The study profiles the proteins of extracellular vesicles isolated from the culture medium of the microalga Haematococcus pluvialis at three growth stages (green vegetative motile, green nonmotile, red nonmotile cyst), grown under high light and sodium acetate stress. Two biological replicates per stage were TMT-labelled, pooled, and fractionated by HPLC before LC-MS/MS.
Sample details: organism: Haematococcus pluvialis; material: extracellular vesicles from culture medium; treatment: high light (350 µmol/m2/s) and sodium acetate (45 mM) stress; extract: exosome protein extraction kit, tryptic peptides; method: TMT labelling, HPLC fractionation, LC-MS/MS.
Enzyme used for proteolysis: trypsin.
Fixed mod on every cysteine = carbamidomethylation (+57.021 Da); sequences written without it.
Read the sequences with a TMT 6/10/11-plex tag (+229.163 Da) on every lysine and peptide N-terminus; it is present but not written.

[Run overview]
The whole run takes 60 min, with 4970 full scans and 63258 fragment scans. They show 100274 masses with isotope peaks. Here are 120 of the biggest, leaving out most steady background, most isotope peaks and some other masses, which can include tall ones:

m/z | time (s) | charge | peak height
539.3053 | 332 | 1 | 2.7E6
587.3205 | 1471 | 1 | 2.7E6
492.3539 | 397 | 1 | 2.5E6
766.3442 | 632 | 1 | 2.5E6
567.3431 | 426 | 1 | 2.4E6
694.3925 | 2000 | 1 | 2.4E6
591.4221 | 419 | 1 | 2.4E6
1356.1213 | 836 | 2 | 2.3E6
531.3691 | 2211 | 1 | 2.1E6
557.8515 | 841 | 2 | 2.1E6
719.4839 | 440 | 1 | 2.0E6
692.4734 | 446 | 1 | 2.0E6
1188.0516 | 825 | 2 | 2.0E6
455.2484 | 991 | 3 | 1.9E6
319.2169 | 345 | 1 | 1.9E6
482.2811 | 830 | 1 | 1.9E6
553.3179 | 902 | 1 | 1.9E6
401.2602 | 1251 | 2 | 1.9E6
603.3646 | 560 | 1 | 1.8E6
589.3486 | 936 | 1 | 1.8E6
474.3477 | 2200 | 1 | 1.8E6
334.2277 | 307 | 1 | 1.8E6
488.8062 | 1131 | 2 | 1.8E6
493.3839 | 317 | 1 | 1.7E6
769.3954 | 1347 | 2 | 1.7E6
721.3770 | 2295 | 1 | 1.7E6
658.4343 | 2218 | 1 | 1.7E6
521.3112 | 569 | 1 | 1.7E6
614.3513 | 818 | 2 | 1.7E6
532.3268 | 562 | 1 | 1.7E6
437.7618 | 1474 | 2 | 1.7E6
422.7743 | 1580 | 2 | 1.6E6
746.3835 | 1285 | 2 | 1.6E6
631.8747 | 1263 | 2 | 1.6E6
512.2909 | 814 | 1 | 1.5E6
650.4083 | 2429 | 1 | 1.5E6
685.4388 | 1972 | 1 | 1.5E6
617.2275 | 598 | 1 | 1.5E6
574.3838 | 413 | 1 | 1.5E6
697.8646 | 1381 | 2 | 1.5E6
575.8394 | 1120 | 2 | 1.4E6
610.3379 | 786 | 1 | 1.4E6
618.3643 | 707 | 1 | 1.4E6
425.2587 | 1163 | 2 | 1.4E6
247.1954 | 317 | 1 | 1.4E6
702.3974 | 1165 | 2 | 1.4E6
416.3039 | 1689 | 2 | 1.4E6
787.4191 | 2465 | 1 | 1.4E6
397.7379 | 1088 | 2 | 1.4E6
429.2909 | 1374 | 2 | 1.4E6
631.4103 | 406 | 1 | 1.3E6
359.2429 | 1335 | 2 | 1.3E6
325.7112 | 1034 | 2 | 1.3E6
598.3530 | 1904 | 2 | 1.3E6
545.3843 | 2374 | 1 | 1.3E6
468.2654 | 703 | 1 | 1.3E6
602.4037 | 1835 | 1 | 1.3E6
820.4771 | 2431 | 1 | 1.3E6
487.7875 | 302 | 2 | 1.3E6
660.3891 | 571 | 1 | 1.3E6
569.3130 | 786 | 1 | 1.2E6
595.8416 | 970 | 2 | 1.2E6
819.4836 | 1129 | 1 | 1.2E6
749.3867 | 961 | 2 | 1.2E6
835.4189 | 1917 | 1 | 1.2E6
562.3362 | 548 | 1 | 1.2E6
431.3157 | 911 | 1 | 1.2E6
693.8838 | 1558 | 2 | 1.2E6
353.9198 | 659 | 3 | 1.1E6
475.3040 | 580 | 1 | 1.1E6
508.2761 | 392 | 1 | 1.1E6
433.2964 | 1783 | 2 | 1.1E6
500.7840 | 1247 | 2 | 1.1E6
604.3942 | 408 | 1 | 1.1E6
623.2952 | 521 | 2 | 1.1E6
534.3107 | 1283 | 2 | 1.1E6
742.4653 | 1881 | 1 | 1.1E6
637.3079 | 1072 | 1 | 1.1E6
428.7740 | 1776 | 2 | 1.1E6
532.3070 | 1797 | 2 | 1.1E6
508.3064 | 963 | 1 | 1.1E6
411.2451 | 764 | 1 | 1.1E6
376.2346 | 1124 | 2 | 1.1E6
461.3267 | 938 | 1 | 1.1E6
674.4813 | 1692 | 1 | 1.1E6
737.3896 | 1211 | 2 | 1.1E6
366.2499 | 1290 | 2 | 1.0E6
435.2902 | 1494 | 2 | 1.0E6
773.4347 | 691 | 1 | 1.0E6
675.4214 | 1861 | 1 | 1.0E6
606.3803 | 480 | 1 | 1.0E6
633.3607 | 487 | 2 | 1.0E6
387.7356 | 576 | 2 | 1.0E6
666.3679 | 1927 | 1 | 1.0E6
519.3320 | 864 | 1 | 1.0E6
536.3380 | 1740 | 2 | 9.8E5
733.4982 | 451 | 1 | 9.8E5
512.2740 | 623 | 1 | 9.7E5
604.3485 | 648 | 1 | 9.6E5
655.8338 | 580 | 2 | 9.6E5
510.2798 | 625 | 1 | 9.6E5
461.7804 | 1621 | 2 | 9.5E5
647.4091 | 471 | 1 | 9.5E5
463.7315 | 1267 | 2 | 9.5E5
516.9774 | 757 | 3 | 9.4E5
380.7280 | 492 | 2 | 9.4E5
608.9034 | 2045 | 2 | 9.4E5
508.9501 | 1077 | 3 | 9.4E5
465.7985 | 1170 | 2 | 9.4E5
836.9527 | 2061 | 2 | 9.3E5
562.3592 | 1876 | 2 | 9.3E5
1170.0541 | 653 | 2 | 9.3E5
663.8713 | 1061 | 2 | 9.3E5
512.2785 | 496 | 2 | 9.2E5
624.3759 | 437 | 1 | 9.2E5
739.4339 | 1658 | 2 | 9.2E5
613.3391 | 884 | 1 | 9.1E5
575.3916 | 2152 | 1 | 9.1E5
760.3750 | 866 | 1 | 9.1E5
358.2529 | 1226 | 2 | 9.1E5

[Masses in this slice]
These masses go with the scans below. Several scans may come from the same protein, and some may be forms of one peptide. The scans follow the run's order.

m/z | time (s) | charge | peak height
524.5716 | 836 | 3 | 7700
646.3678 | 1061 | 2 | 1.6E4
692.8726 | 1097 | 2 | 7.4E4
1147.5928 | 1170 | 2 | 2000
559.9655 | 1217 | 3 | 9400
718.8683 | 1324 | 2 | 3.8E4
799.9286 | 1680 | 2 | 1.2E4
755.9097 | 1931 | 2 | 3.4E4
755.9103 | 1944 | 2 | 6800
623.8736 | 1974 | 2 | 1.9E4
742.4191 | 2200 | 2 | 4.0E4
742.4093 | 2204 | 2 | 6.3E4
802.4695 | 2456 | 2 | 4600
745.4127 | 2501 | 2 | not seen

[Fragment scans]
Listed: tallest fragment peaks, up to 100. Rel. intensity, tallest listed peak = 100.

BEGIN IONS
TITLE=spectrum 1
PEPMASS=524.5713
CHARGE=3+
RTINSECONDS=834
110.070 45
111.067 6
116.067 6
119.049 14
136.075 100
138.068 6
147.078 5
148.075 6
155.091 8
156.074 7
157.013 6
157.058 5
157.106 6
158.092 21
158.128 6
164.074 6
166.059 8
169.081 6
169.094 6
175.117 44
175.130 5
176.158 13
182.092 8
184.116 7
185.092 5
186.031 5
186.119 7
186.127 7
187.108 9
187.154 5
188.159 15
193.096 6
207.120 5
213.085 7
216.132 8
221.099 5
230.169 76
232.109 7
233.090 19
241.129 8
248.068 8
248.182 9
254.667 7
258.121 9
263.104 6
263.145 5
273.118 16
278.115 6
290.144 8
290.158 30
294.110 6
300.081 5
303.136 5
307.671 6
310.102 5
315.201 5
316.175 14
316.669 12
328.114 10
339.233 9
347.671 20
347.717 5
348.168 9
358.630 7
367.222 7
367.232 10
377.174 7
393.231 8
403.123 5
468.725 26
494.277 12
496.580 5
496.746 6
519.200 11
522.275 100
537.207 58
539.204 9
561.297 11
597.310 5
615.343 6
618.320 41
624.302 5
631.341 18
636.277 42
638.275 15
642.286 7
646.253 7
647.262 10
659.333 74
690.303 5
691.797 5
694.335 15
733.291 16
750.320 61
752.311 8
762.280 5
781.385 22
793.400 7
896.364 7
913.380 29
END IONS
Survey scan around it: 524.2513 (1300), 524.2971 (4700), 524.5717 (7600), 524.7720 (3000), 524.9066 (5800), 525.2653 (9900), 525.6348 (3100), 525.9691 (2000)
Ions assigned: 175.12 (y1) | 290.14 (y2) | 377.17 (y3) | 537.21 (y4) | 636.28 (y5) | 750.32 (y6) | 913.38 (y7) | 393.23 (b1) | 522.28 (b2) | 659.33 (b3) | 468.73 (b5++) | 158.09 (y1-NH3) | 273.12 (y2-NH3) | 519.20 (y4-H2O) | 733.29 (y6-NH3) | 896.36 (y7-NH3) | 690.30 (b9-H2O++) | 494.28 (a2) | 631.34 (a3) | 248.07 (int. CS) | 278.12 (int. YN) | 110.07 (imm H) | 136.08 (imm Y) | 230.17 (cleaved tag)
Possible identities:
1. YEHYNVCSDR 0.99

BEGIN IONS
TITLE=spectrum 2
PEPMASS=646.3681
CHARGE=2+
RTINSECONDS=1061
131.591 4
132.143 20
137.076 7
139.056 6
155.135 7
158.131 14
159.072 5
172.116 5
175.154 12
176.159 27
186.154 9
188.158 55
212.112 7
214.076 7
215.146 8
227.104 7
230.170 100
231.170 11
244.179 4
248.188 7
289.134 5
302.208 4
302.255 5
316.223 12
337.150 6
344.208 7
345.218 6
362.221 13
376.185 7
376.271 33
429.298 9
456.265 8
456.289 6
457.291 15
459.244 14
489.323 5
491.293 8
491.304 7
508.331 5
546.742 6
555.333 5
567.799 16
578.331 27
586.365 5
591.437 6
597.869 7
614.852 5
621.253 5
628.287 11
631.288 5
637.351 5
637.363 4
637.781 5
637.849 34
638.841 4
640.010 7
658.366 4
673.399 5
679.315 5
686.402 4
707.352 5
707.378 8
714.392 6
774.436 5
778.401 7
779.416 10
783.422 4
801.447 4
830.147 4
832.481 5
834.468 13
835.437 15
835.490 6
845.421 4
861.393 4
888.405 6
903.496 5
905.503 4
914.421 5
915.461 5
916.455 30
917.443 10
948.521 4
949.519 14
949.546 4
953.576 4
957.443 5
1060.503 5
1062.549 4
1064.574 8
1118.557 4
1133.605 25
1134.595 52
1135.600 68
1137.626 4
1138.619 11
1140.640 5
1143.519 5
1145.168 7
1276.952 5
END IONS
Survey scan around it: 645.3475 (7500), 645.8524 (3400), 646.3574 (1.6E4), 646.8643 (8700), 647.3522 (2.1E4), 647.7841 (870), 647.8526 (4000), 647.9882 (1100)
Ions assigned: 376.27 (y1) | 491.30 (y2) | 578.33 (y3) | 707.38 (y4) | 778.40 (y5) | 835.44 (y6) | 948.52 (y7) | 344.21 (b1) | 457.29 (b2) | 714.39 (b5) | 916.46 (b7) | 783.42 (b6-H2O) | 316.22 (a1) | 429.30 (a2) | 686.40 (a5) | 637.36 (parent-H2O++) | 637.85 (parent-NH3++) | 230.17 (cleaved tag)
Possible identities:
1. NLGAESDK 0.95

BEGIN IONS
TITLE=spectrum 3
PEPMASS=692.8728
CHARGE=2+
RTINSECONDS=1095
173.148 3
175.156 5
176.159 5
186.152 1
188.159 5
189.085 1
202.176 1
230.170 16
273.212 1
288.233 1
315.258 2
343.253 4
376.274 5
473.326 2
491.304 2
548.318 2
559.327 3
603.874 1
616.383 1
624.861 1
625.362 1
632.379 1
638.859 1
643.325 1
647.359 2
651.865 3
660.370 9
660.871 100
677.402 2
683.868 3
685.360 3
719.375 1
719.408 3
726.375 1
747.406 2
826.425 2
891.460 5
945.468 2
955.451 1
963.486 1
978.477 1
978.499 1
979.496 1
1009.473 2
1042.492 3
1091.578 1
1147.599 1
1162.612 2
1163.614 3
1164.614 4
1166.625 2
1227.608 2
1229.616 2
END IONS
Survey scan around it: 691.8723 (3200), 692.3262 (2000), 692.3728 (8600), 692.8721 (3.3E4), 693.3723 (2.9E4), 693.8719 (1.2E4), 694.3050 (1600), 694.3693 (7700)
Ions assigned: 376.27 (y1) | 491.30 (y2) | 826.43 (y5) | 955.45 (y6) | 1042.49 (y7) | 343.25 (b1) | 559.33 (b3) | 660.37 (b4) | 747.41 (b5) | 1009.47 (b7) | 891.46 (y6-CH4SO) | 945.47 (b7-CH4SO) | 315.26 (a1) | 632.38 (a4) | 719.41 (a5) | 660.87 (parent-CH4SO++) | 683.87 (parent-H2O++) | 230.17 (cleaved tag)
Possible identities:
1. LSETSM[+15.9949]DK 0.99

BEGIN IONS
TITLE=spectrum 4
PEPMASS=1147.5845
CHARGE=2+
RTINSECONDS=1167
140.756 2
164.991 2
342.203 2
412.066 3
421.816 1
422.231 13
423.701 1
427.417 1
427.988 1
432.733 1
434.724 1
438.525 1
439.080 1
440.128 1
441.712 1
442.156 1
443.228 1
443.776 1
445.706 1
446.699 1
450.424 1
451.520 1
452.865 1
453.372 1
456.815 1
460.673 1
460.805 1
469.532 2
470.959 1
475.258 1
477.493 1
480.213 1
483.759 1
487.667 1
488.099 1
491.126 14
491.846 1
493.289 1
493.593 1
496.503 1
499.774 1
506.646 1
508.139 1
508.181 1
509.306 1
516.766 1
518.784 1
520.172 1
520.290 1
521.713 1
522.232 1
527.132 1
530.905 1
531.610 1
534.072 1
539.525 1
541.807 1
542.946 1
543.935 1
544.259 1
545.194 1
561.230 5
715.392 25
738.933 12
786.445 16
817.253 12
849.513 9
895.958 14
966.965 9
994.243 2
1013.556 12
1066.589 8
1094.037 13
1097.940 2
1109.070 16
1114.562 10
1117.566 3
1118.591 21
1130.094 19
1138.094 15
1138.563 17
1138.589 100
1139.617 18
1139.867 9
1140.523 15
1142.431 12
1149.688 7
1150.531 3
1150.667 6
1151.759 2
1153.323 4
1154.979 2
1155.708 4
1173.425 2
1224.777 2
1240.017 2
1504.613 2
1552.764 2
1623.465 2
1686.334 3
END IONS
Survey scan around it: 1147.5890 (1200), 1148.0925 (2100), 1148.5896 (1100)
Ions assigned: no ion series assigned
Possible identities: unknown

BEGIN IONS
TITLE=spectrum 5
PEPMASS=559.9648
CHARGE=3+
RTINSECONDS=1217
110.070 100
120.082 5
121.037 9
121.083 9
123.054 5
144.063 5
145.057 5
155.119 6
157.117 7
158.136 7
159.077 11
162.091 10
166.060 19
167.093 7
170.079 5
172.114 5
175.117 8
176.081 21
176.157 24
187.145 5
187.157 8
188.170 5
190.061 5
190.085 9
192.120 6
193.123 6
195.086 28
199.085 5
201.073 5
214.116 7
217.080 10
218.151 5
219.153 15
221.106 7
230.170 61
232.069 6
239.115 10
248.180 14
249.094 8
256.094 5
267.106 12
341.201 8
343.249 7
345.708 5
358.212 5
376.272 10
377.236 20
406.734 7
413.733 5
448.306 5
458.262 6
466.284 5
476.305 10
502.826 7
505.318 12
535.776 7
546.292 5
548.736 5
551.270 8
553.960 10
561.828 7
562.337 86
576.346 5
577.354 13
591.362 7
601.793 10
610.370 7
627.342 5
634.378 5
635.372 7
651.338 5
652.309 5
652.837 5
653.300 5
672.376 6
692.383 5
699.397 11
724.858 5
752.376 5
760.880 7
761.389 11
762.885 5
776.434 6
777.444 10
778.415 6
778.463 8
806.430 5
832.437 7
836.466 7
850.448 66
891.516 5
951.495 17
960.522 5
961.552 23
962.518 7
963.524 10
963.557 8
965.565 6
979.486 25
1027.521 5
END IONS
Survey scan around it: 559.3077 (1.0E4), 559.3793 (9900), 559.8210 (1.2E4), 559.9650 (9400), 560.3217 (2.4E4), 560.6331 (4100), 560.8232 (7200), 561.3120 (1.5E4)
Ions assigned: 376.27 (y1) | 505.32 (y2) | 562.34 (y3) | 699.40 (y4) | 551.27 (y8++) | 601.79 (y9++) | 651.34 (y10++) | 377.24 (b1) | 476.31 (b2) | 577.35 (b3) | 634.38 (b4) | 850.45 (b6) | 979.49 (b7) | 341.20 (y4-H2O++) | 832.44 (b6-H2O) | 448.31 (a2) | 951.50 (a7) | 553.96 (parent-H2O+++) | 110.07 (imm H) | 120.08 (imm F) | 230.17 (cleaved tag)
Possible identities:
1. FVTGTDEHGEK 0.99

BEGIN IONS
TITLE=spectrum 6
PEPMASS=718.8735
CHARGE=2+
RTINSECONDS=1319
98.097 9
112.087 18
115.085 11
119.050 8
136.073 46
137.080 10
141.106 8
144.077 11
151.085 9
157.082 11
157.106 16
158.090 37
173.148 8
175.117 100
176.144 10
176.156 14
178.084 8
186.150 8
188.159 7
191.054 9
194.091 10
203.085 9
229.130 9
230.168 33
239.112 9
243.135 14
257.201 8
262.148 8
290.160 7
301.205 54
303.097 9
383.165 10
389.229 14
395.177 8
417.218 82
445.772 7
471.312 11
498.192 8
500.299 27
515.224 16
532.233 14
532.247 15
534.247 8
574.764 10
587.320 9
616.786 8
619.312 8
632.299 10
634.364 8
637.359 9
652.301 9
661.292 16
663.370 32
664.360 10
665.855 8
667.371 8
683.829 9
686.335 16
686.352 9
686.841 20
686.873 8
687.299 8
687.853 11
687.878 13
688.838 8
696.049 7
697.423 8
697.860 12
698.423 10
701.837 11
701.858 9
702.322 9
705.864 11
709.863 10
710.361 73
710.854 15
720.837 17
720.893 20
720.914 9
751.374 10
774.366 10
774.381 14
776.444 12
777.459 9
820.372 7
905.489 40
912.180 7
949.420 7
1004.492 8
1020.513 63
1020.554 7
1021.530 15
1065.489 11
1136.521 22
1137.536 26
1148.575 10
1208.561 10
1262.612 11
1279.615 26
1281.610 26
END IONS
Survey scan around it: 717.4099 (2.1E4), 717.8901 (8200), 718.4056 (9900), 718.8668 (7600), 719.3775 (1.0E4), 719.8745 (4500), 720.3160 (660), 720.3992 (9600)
Ions assigned: 175.12 (y1) | 417.22 (y4) | 532.25 (y5) | 661.29 (y6) | 774.38 (y7) | 1065.49 (y9) | 1136.52 (y10) | 301.21 (b1) | 500.30 (b3) | 663.37 (b4) | 776.44 (b5) | 905.49 (b6) | 1020.51 (b7) | 1148.58 (b9) | 1262.61 (b10) | 157.11 (y1-H2O) | 158.09 (y1-NH3) | 515.22 (y5-NH3) | 709.86 (parent-H2O++) | 710.36 (parent-NH3++) | 243.14 (int. LE) | 112.09 (imm R-NH3) | 136.07 (imm Y) | 230.17 (cleaved tag)
Possible identities:
1. AAQYLEDGANR 0.99

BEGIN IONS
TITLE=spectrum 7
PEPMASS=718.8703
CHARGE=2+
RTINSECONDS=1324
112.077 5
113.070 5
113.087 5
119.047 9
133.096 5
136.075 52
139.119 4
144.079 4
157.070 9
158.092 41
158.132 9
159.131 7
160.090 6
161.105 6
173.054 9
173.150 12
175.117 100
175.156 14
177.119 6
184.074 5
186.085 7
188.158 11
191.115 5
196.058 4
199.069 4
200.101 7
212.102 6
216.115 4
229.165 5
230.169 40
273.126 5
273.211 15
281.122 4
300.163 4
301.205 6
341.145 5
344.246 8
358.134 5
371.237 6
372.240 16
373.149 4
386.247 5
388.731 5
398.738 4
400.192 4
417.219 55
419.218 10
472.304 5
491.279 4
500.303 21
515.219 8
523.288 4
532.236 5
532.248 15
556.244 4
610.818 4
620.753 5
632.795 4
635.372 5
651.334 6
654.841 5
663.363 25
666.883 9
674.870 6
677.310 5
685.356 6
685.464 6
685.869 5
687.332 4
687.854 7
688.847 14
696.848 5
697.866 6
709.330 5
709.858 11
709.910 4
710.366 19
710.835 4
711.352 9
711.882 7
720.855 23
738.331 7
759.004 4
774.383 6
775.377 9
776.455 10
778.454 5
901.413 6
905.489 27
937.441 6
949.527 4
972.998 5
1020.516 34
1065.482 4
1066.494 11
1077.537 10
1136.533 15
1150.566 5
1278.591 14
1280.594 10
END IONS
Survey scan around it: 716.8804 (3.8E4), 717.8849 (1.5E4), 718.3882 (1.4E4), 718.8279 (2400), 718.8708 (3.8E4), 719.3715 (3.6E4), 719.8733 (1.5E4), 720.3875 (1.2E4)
Same precursor as scan 6 and at about the same time. Recurring here: scan 6's b6, b7, y1, y4, y5, y7, y9 and y10.
Ions assigned: 175.12 (y1) | 417.22 (y4) | 532.25 (y5) | 774.38 (y7) | 937.44 (y8) | 1065.48 (y9) | 1136.53 (y10) | 301.21 (b1) | 372.24 (b2) | 500.30 (b3) | 663.36 (b4) | 776.46 (b5) | 905.49 (b6) | 1020.52 (b7) | 1077.54 (b8) | 158.09 (y1-NH3) | 400.19 (y4-NH3) | 515.22 (y5-NH3) | 273.21 (a1) | 344.25 (a2) | 472.30 (a3) | 635.37 (a4) | 709.86 (parent-H2O++) | 710.37 (parent-NH3++) | 173.05 (int. DG) | 186.09 (int. AN) | 200.10 (int. AQ) | 358.13 (int. DGAN) | 136.08 (imm Y) | 230.17 (cleaved tag)
Possible identities:
1. AAQYLEDGANR 0.99

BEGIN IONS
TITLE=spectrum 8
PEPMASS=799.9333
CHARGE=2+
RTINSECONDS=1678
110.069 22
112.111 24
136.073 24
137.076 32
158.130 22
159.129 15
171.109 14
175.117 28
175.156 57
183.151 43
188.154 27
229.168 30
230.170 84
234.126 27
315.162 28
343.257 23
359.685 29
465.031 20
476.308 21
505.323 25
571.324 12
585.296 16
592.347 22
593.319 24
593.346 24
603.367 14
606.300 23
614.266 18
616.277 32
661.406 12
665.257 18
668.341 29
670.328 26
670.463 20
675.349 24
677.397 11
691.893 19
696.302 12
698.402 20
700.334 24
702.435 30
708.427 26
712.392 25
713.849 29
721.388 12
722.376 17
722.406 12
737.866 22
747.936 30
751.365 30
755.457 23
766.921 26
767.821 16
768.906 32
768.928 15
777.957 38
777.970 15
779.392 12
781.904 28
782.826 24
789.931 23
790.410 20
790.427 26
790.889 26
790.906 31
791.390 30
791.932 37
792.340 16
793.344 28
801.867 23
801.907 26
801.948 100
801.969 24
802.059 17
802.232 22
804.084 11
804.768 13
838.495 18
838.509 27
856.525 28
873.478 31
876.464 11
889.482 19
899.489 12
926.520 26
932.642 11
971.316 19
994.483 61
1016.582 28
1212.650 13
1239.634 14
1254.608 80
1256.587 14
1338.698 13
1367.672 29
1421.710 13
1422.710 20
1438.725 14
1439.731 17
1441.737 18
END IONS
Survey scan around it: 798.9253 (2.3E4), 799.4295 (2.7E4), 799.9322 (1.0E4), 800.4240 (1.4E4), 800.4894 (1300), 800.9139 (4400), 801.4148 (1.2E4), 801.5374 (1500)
Ions assigned: 505.32 (y2) | 592.35 (y3) | 721.39 (y4) | 994.48 (y7) | 1254.61 (y9) | 343.26 (b1) | 603.37 (b3) | 876.46 (b6) | 789.93 (parent-H2O++) | 790.41 (parent-NH3++) | 136.07 (imm Y) | 230.17 (cleaved tag) | 593.35 (y3 iso1) | 790.43 (parent-H2O++ iso1) | 790.91 (parent-NH3++ iso1)
Possible identities:
1. LPYGTDESEK selected as M+2 0.55
2. other 0.45

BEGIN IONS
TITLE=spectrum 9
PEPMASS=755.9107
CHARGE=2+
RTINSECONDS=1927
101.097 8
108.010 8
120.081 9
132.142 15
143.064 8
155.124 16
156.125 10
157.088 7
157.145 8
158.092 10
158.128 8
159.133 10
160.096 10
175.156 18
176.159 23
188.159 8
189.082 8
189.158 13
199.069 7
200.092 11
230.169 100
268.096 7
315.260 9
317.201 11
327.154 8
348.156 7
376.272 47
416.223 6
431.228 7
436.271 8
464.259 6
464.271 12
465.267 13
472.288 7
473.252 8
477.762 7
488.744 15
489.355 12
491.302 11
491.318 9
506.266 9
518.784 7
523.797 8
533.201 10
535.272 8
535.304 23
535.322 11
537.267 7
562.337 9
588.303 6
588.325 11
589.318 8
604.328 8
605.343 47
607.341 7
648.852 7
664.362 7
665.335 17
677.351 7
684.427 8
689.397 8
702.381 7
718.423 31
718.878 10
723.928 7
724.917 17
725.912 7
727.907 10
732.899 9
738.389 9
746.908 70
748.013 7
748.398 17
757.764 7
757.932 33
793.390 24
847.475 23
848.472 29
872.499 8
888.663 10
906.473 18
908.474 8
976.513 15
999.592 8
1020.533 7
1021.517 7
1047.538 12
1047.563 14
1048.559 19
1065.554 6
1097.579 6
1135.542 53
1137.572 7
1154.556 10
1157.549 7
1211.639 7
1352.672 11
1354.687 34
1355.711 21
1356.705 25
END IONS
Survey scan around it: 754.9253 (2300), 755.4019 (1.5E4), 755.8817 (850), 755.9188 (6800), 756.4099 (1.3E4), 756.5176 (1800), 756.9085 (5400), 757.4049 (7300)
Ions assigned: 376.27 (y1) | 491.30 (y2) | 605.34 (y3) | 718.42 (y4) | 847.48 (y5) | 976.51 (y6) | 1047.56 (y7) | 317.20 (b1) | 464.27 (b2) | 535.30 (b3) | 664.36 (b4) | 793.39 (b5) | 906.47 (b6) | 1020.53 (b7) | 1135.54 (b8) | 588.33 (y3-NH3) | 436.27 (a2) | 746.91 (parent-H2O++) | 348.16 (int. FAE) | 120.08 (imm F) | 230.17 (cleaved tag)
Possible identities:
1. SFAEELNDK 0.99

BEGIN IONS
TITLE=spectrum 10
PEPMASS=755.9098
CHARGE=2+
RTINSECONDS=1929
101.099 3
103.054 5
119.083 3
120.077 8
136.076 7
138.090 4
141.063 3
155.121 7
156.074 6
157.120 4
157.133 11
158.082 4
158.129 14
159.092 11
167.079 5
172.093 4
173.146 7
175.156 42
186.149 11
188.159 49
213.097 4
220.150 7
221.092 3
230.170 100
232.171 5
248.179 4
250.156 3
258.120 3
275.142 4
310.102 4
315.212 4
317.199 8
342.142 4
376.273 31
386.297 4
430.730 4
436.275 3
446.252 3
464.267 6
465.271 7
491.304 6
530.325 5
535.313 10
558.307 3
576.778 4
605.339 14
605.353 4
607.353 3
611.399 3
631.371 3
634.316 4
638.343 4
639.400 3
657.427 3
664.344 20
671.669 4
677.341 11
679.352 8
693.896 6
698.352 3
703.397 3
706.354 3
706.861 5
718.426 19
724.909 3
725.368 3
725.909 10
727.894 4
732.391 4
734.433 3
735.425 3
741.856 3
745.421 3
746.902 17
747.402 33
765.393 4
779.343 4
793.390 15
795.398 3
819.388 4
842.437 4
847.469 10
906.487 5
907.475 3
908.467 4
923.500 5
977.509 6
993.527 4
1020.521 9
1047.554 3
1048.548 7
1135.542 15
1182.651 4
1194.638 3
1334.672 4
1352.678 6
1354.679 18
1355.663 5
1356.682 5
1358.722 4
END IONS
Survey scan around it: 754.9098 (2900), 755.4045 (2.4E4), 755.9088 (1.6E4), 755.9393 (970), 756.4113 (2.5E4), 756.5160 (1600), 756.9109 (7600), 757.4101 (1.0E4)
The same precursor as scan 9 and at about the same time. The peaks in common include that scan's b7, b8, y1, y2, y3, y4, y5 and y7.
Ions assigned: 376.27 (y1) | 491.30 (y2) | 605.34 (y3) | 718.43 (y4) | 847.47 (y5) | 1047.55 (y7) | 1194.64 (y8) | 317.20 (b1) | 464.27 (b2) | 535.31 (b3) | 664.34 (b4) | 793.39 (b5) | 906.49 (b6) | 1020.52 (b7) | 1135.54 (b8) | 446.25 (b2-H2O) | 436.28 (a2) | 765.39 (a5) | 746.90 (parent-H2O++) | 747.40 (parent-NH3++) | 230.17 (cleaved tag)
Possible identities:
1. SFAEELNDK 0.99

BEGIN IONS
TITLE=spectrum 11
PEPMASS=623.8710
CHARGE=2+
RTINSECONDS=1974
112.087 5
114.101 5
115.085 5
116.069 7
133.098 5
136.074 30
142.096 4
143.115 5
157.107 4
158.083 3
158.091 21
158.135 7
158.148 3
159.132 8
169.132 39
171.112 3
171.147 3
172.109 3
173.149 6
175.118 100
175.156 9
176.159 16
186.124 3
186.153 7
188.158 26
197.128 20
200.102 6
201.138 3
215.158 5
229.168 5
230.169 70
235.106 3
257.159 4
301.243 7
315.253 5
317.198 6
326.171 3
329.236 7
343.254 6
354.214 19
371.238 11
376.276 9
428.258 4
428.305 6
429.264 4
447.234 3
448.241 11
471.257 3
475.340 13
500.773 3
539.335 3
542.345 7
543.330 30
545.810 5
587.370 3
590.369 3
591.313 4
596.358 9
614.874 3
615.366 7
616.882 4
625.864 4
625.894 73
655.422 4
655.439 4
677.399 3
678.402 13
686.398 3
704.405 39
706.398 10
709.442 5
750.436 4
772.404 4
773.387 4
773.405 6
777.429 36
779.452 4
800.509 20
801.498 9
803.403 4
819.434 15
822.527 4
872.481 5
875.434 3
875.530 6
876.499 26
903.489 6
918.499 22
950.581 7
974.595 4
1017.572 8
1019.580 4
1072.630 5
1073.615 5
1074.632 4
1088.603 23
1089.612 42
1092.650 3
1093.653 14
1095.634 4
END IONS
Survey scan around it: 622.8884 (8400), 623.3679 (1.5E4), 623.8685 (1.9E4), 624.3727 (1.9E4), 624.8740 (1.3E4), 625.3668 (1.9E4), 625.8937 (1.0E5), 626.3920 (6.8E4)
Ions assigned: 175.12 (y1) | 371.24 (y3) | 704.41 (y6) | 819.43 (y7) | 918.50 (y8) | 329.24 (b1) | 428.31 (b2) | 543.33 (b3) | 706.40 (b4) | 777.43 (b5) | 876.50 (b6) | 157.11 (y1-H2O) | 158.09 (y1-NH3) | 257.16 (y2-NH3) | 354.21 (y3-NH3) | 301.24 (a1) | 678.40 (a4) | 112.09 (imm R-NH3) | 136.07 (imm Y) | 230.17 (cleaved tag)
Possible identities:
1. VVDYAVPVR 0.99

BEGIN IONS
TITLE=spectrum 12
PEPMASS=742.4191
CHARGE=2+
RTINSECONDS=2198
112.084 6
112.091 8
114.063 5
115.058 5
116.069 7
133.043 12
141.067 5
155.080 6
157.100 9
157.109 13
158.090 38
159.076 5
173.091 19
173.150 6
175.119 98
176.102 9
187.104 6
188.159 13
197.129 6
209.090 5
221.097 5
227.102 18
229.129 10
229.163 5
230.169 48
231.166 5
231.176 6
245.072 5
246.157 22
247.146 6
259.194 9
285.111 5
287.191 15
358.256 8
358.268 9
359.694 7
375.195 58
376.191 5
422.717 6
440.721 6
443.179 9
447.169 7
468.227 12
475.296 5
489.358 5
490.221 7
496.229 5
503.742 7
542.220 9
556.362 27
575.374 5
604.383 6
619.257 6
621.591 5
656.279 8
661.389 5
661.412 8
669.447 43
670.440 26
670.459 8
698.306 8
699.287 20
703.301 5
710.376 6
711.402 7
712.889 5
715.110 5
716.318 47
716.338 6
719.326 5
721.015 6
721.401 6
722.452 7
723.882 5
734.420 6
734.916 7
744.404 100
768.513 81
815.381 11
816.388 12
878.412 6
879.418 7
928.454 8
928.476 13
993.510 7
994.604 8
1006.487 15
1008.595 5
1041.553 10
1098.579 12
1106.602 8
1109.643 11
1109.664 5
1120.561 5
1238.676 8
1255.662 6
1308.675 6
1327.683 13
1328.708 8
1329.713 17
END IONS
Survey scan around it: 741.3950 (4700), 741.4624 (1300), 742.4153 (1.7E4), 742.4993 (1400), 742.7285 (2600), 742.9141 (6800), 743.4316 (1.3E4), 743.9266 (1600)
Ions assigned: 175.12 (y1) | 246.16 (y2) | 375.20 (y3) | 490.22 (y4) | 619.26 (y5) | 716.32 (y6) | 815.38 (y7) | 928.48 (y8) | 1041.55 (y9) | 1098.58 (y10) | 287.19 (b1) | 556.36 (b4) | 669.45 (b5) | 768.51 (b6) | 994.60 (b8) | 1109.64 (b9) | 1238.68 (b10) | 157.11 (y1-H2O) | 158.09 (y1-NH3) | 229.13 (y2-NH3) | 698.31 (y6-H2O) | 699.29 (y6-NH3) | 259.19 (a1) | 358.27 (a2) | 197.13 (int. VP) | 209.09 (int. PE-H2O) | 227.10 (int. PE) | 230.17 (cleaved tag)
Possible identities:
1. GVGLLVPEDEAR 0.99

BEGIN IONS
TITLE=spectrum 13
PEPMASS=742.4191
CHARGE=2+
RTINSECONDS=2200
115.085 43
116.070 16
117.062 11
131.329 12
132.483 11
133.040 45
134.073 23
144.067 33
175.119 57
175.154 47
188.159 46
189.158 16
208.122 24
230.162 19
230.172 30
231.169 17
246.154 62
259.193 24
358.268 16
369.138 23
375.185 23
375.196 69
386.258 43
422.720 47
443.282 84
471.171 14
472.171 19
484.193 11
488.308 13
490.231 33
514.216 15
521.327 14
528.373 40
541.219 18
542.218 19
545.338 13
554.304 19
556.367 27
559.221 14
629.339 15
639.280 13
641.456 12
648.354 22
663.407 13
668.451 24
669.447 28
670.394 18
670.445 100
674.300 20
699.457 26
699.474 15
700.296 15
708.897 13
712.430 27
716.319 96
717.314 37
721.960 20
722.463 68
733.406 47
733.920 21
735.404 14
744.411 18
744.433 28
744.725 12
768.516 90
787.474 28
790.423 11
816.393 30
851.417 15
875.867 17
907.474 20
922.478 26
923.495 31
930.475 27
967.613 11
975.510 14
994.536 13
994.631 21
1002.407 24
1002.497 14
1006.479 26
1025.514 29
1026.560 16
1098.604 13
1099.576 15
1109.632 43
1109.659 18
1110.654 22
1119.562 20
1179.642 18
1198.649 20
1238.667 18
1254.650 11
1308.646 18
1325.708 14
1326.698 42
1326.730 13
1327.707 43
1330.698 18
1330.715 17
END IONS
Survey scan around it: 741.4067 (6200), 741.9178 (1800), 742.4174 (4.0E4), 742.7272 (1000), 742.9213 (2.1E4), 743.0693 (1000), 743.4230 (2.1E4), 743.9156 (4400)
Same precursor as scan 12 and at about the same time. Shared peaks include that scan's b6, b9, b10, y1, y2, y3, y4 and y6.
Ions assigned: 175.12 (y1) | 246.15 (y2) | 375.20 (y3) | 490.23 (y4) | 716.32 (y6) | 386.26 (b2) | 443.28 (b3) | 556.37 (b4) | 669.45 (b5) | 768.52 (b6) | 994.63 (b8) | 1109.63 (b9) | 1238.67 (b10) | 1179.64 (y11-H2O) | 259.19 (a1) | 358.27 (a2) | 528.37 (a4) | 641.46 (a5) | 733.41 (parent-H2O++) | 733.92 (parent-NH3++) | 471.17 (int. PEDE) | 230.17 (cleaved tag)
Possible identities:
1. GVGLLVPEDEAR 0.99

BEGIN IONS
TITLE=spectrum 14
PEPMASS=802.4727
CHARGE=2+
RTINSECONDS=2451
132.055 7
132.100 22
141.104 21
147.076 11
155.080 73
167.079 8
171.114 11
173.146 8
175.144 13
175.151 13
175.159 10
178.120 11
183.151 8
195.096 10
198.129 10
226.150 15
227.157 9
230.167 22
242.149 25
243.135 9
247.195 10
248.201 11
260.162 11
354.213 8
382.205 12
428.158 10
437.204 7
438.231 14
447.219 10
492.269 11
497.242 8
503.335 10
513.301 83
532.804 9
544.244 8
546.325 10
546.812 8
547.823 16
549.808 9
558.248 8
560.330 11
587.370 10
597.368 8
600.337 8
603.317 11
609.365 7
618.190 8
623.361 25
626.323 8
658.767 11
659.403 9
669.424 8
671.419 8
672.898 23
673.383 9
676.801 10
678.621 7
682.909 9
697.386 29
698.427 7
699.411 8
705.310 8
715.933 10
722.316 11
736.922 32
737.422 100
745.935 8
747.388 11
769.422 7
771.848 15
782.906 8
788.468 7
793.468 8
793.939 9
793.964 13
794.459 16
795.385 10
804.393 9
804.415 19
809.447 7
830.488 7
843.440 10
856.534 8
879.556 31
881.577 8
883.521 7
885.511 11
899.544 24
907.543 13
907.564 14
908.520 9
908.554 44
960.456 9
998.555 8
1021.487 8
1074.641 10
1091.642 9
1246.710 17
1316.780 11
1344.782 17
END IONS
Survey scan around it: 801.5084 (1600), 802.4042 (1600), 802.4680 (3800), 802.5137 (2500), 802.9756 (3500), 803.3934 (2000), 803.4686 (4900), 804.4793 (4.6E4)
Ions assigned: 132.10 (y1) | 260.16 (y2) | 513.30 (y5) | 600.34 (y6) | 697.39 (y7) | 794.46 (b5) | 907.56 (b6) | 1091.64 (b8) | 546.33 (b8++) | 623.36 (b10++) | 1344.78 (b11) | 672.90 (b11++) | 736.92 (b12++) | 242.15 (y2-H2O) | 243.14 (y2-NH3) | 879.56 (a6) | 1316.78 (a11) | 793.47 (parent-H2O++) | 793.96 (parent-NH3++) | 382.21 (int. PGVQ) | 438.23 (int. PSPGV)
Possible identities:
1. DRPVPIPSPGVQL 0.99

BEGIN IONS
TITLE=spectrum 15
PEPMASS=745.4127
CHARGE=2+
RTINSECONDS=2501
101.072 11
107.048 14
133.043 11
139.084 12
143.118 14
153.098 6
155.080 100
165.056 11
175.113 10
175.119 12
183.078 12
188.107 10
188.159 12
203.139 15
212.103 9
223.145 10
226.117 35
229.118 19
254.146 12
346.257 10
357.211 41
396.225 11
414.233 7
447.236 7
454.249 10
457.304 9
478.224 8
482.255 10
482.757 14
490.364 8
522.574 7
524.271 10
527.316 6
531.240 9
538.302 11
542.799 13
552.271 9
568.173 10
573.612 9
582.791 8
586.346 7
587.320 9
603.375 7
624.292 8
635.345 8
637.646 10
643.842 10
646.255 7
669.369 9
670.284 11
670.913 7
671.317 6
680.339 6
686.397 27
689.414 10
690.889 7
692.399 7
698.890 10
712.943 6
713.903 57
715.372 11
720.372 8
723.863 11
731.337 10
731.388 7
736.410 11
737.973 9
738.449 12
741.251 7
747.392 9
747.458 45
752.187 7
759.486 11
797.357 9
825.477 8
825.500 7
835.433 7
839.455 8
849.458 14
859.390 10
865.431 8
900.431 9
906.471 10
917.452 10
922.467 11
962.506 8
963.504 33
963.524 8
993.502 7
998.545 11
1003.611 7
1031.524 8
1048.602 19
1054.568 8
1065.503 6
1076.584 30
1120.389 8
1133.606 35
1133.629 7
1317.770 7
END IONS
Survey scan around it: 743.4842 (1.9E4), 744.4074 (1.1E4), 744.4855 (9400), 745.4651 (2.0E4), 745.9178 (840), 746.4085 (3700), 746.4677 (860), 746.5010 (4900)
Ions assigned: 203.14 (y2) | 357.21 (y4) | 414.23 (y5) | 527.32 (y6) | 457.30 (b2) | 686.40 (b4) | 849.46 (b5) | 906.47 (b6) | 963.50 (b7) | 1076.58 (b8) | 1133.61 (b9) | 669.37 (b4-NH3) | 736.41 (parent-H2O++) | 101.07 (imm Q)
Possible identities:
1. VQQTYGGLGPGAL 0.99

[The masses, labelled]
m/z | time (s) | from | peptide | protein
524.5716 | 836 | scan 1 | YEHYNVCSDR | Epimerase domain-containing protein (A0A699ZA56)
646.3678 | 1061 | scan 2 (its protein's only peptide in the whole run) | NLGAESDK | Protein kinase domain-containing protein (A0A699ZCR6) (rests on one peptide)
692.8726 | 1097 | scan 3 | LSETSM[+15.9949]DK | Uncharacterized protein (A0A699ZY74)
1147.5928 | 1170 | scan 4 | no label | -
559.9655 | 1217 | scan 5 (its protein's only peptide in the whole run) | FVTGTDEHGEK | Methionine-tRNA ligase (A0A699Z902) (rests on one peptide)
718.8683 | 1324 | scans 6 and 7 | AAQYLEDGANR | Protein kinase domain-containing protein (A0A699ZG65)
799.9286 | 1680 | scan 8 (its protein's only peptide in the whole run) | LPYGTDESEK selected as M+2 (uncertain) | Eukaryotic translation initiation factor 5A (A0A699YEX4), if the peptide is right (rests on one peptide)
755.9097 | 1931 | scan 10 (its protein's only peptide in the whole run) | SFAEELNDK | VID27 domain-containing protein (A0A699YUY0) (rests on one peptide)
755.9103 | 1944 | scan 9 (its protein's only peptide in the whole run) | SFAEELNDK | VID27 domain-containing protein (A0A699YUY0) (rests on one peptide)
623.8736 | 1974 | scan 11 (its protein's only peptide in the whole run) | VVDYAVPVR | Electron transfer flavoprotein subunit beta (A0A699YNX5) (rests on one peptide)
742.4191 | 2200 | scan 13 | GVGLLVPEDEAR | Protein kinase domain-containing protein (A0A699ZG65)
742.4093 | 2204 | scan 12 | GVGLLVPEDEAR | Protein kinase domain-containing protein (A0A699ZG65)
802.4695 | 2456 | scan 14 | DRPVPIPSPGVQL | Epimerase domain-containing protein (A0A699ZA56)
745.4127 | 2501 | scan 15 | VQQTYGGLGPGAL | Uncharacterized protein (A0A699ZY74)

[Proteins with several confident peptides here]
- Scans 1 and 14: 2 peptides of Epimerase domain-containing protein (HaLaN_08111, A0A699ZA56, Haematococcus lacustris). These scans cover residues 80-92 and 116-125 of its 130 residues.
- Scans 3 and 15: 2 peptides of Uncharacterized protein (HaLaN_25207, A0A699ZY74, Haematococcus lacustris). These scans cover residues 82-89 and 146-158 of its 280 residues.
- Scans 6, 7, 12 and 13: 2 peptides of Protein kinase domain-containing protein (HaLaN_18896, A0A699ZG65, Haematococcus lacustris). These scans cover residues 62-72 and 204-215 of its 255 residues.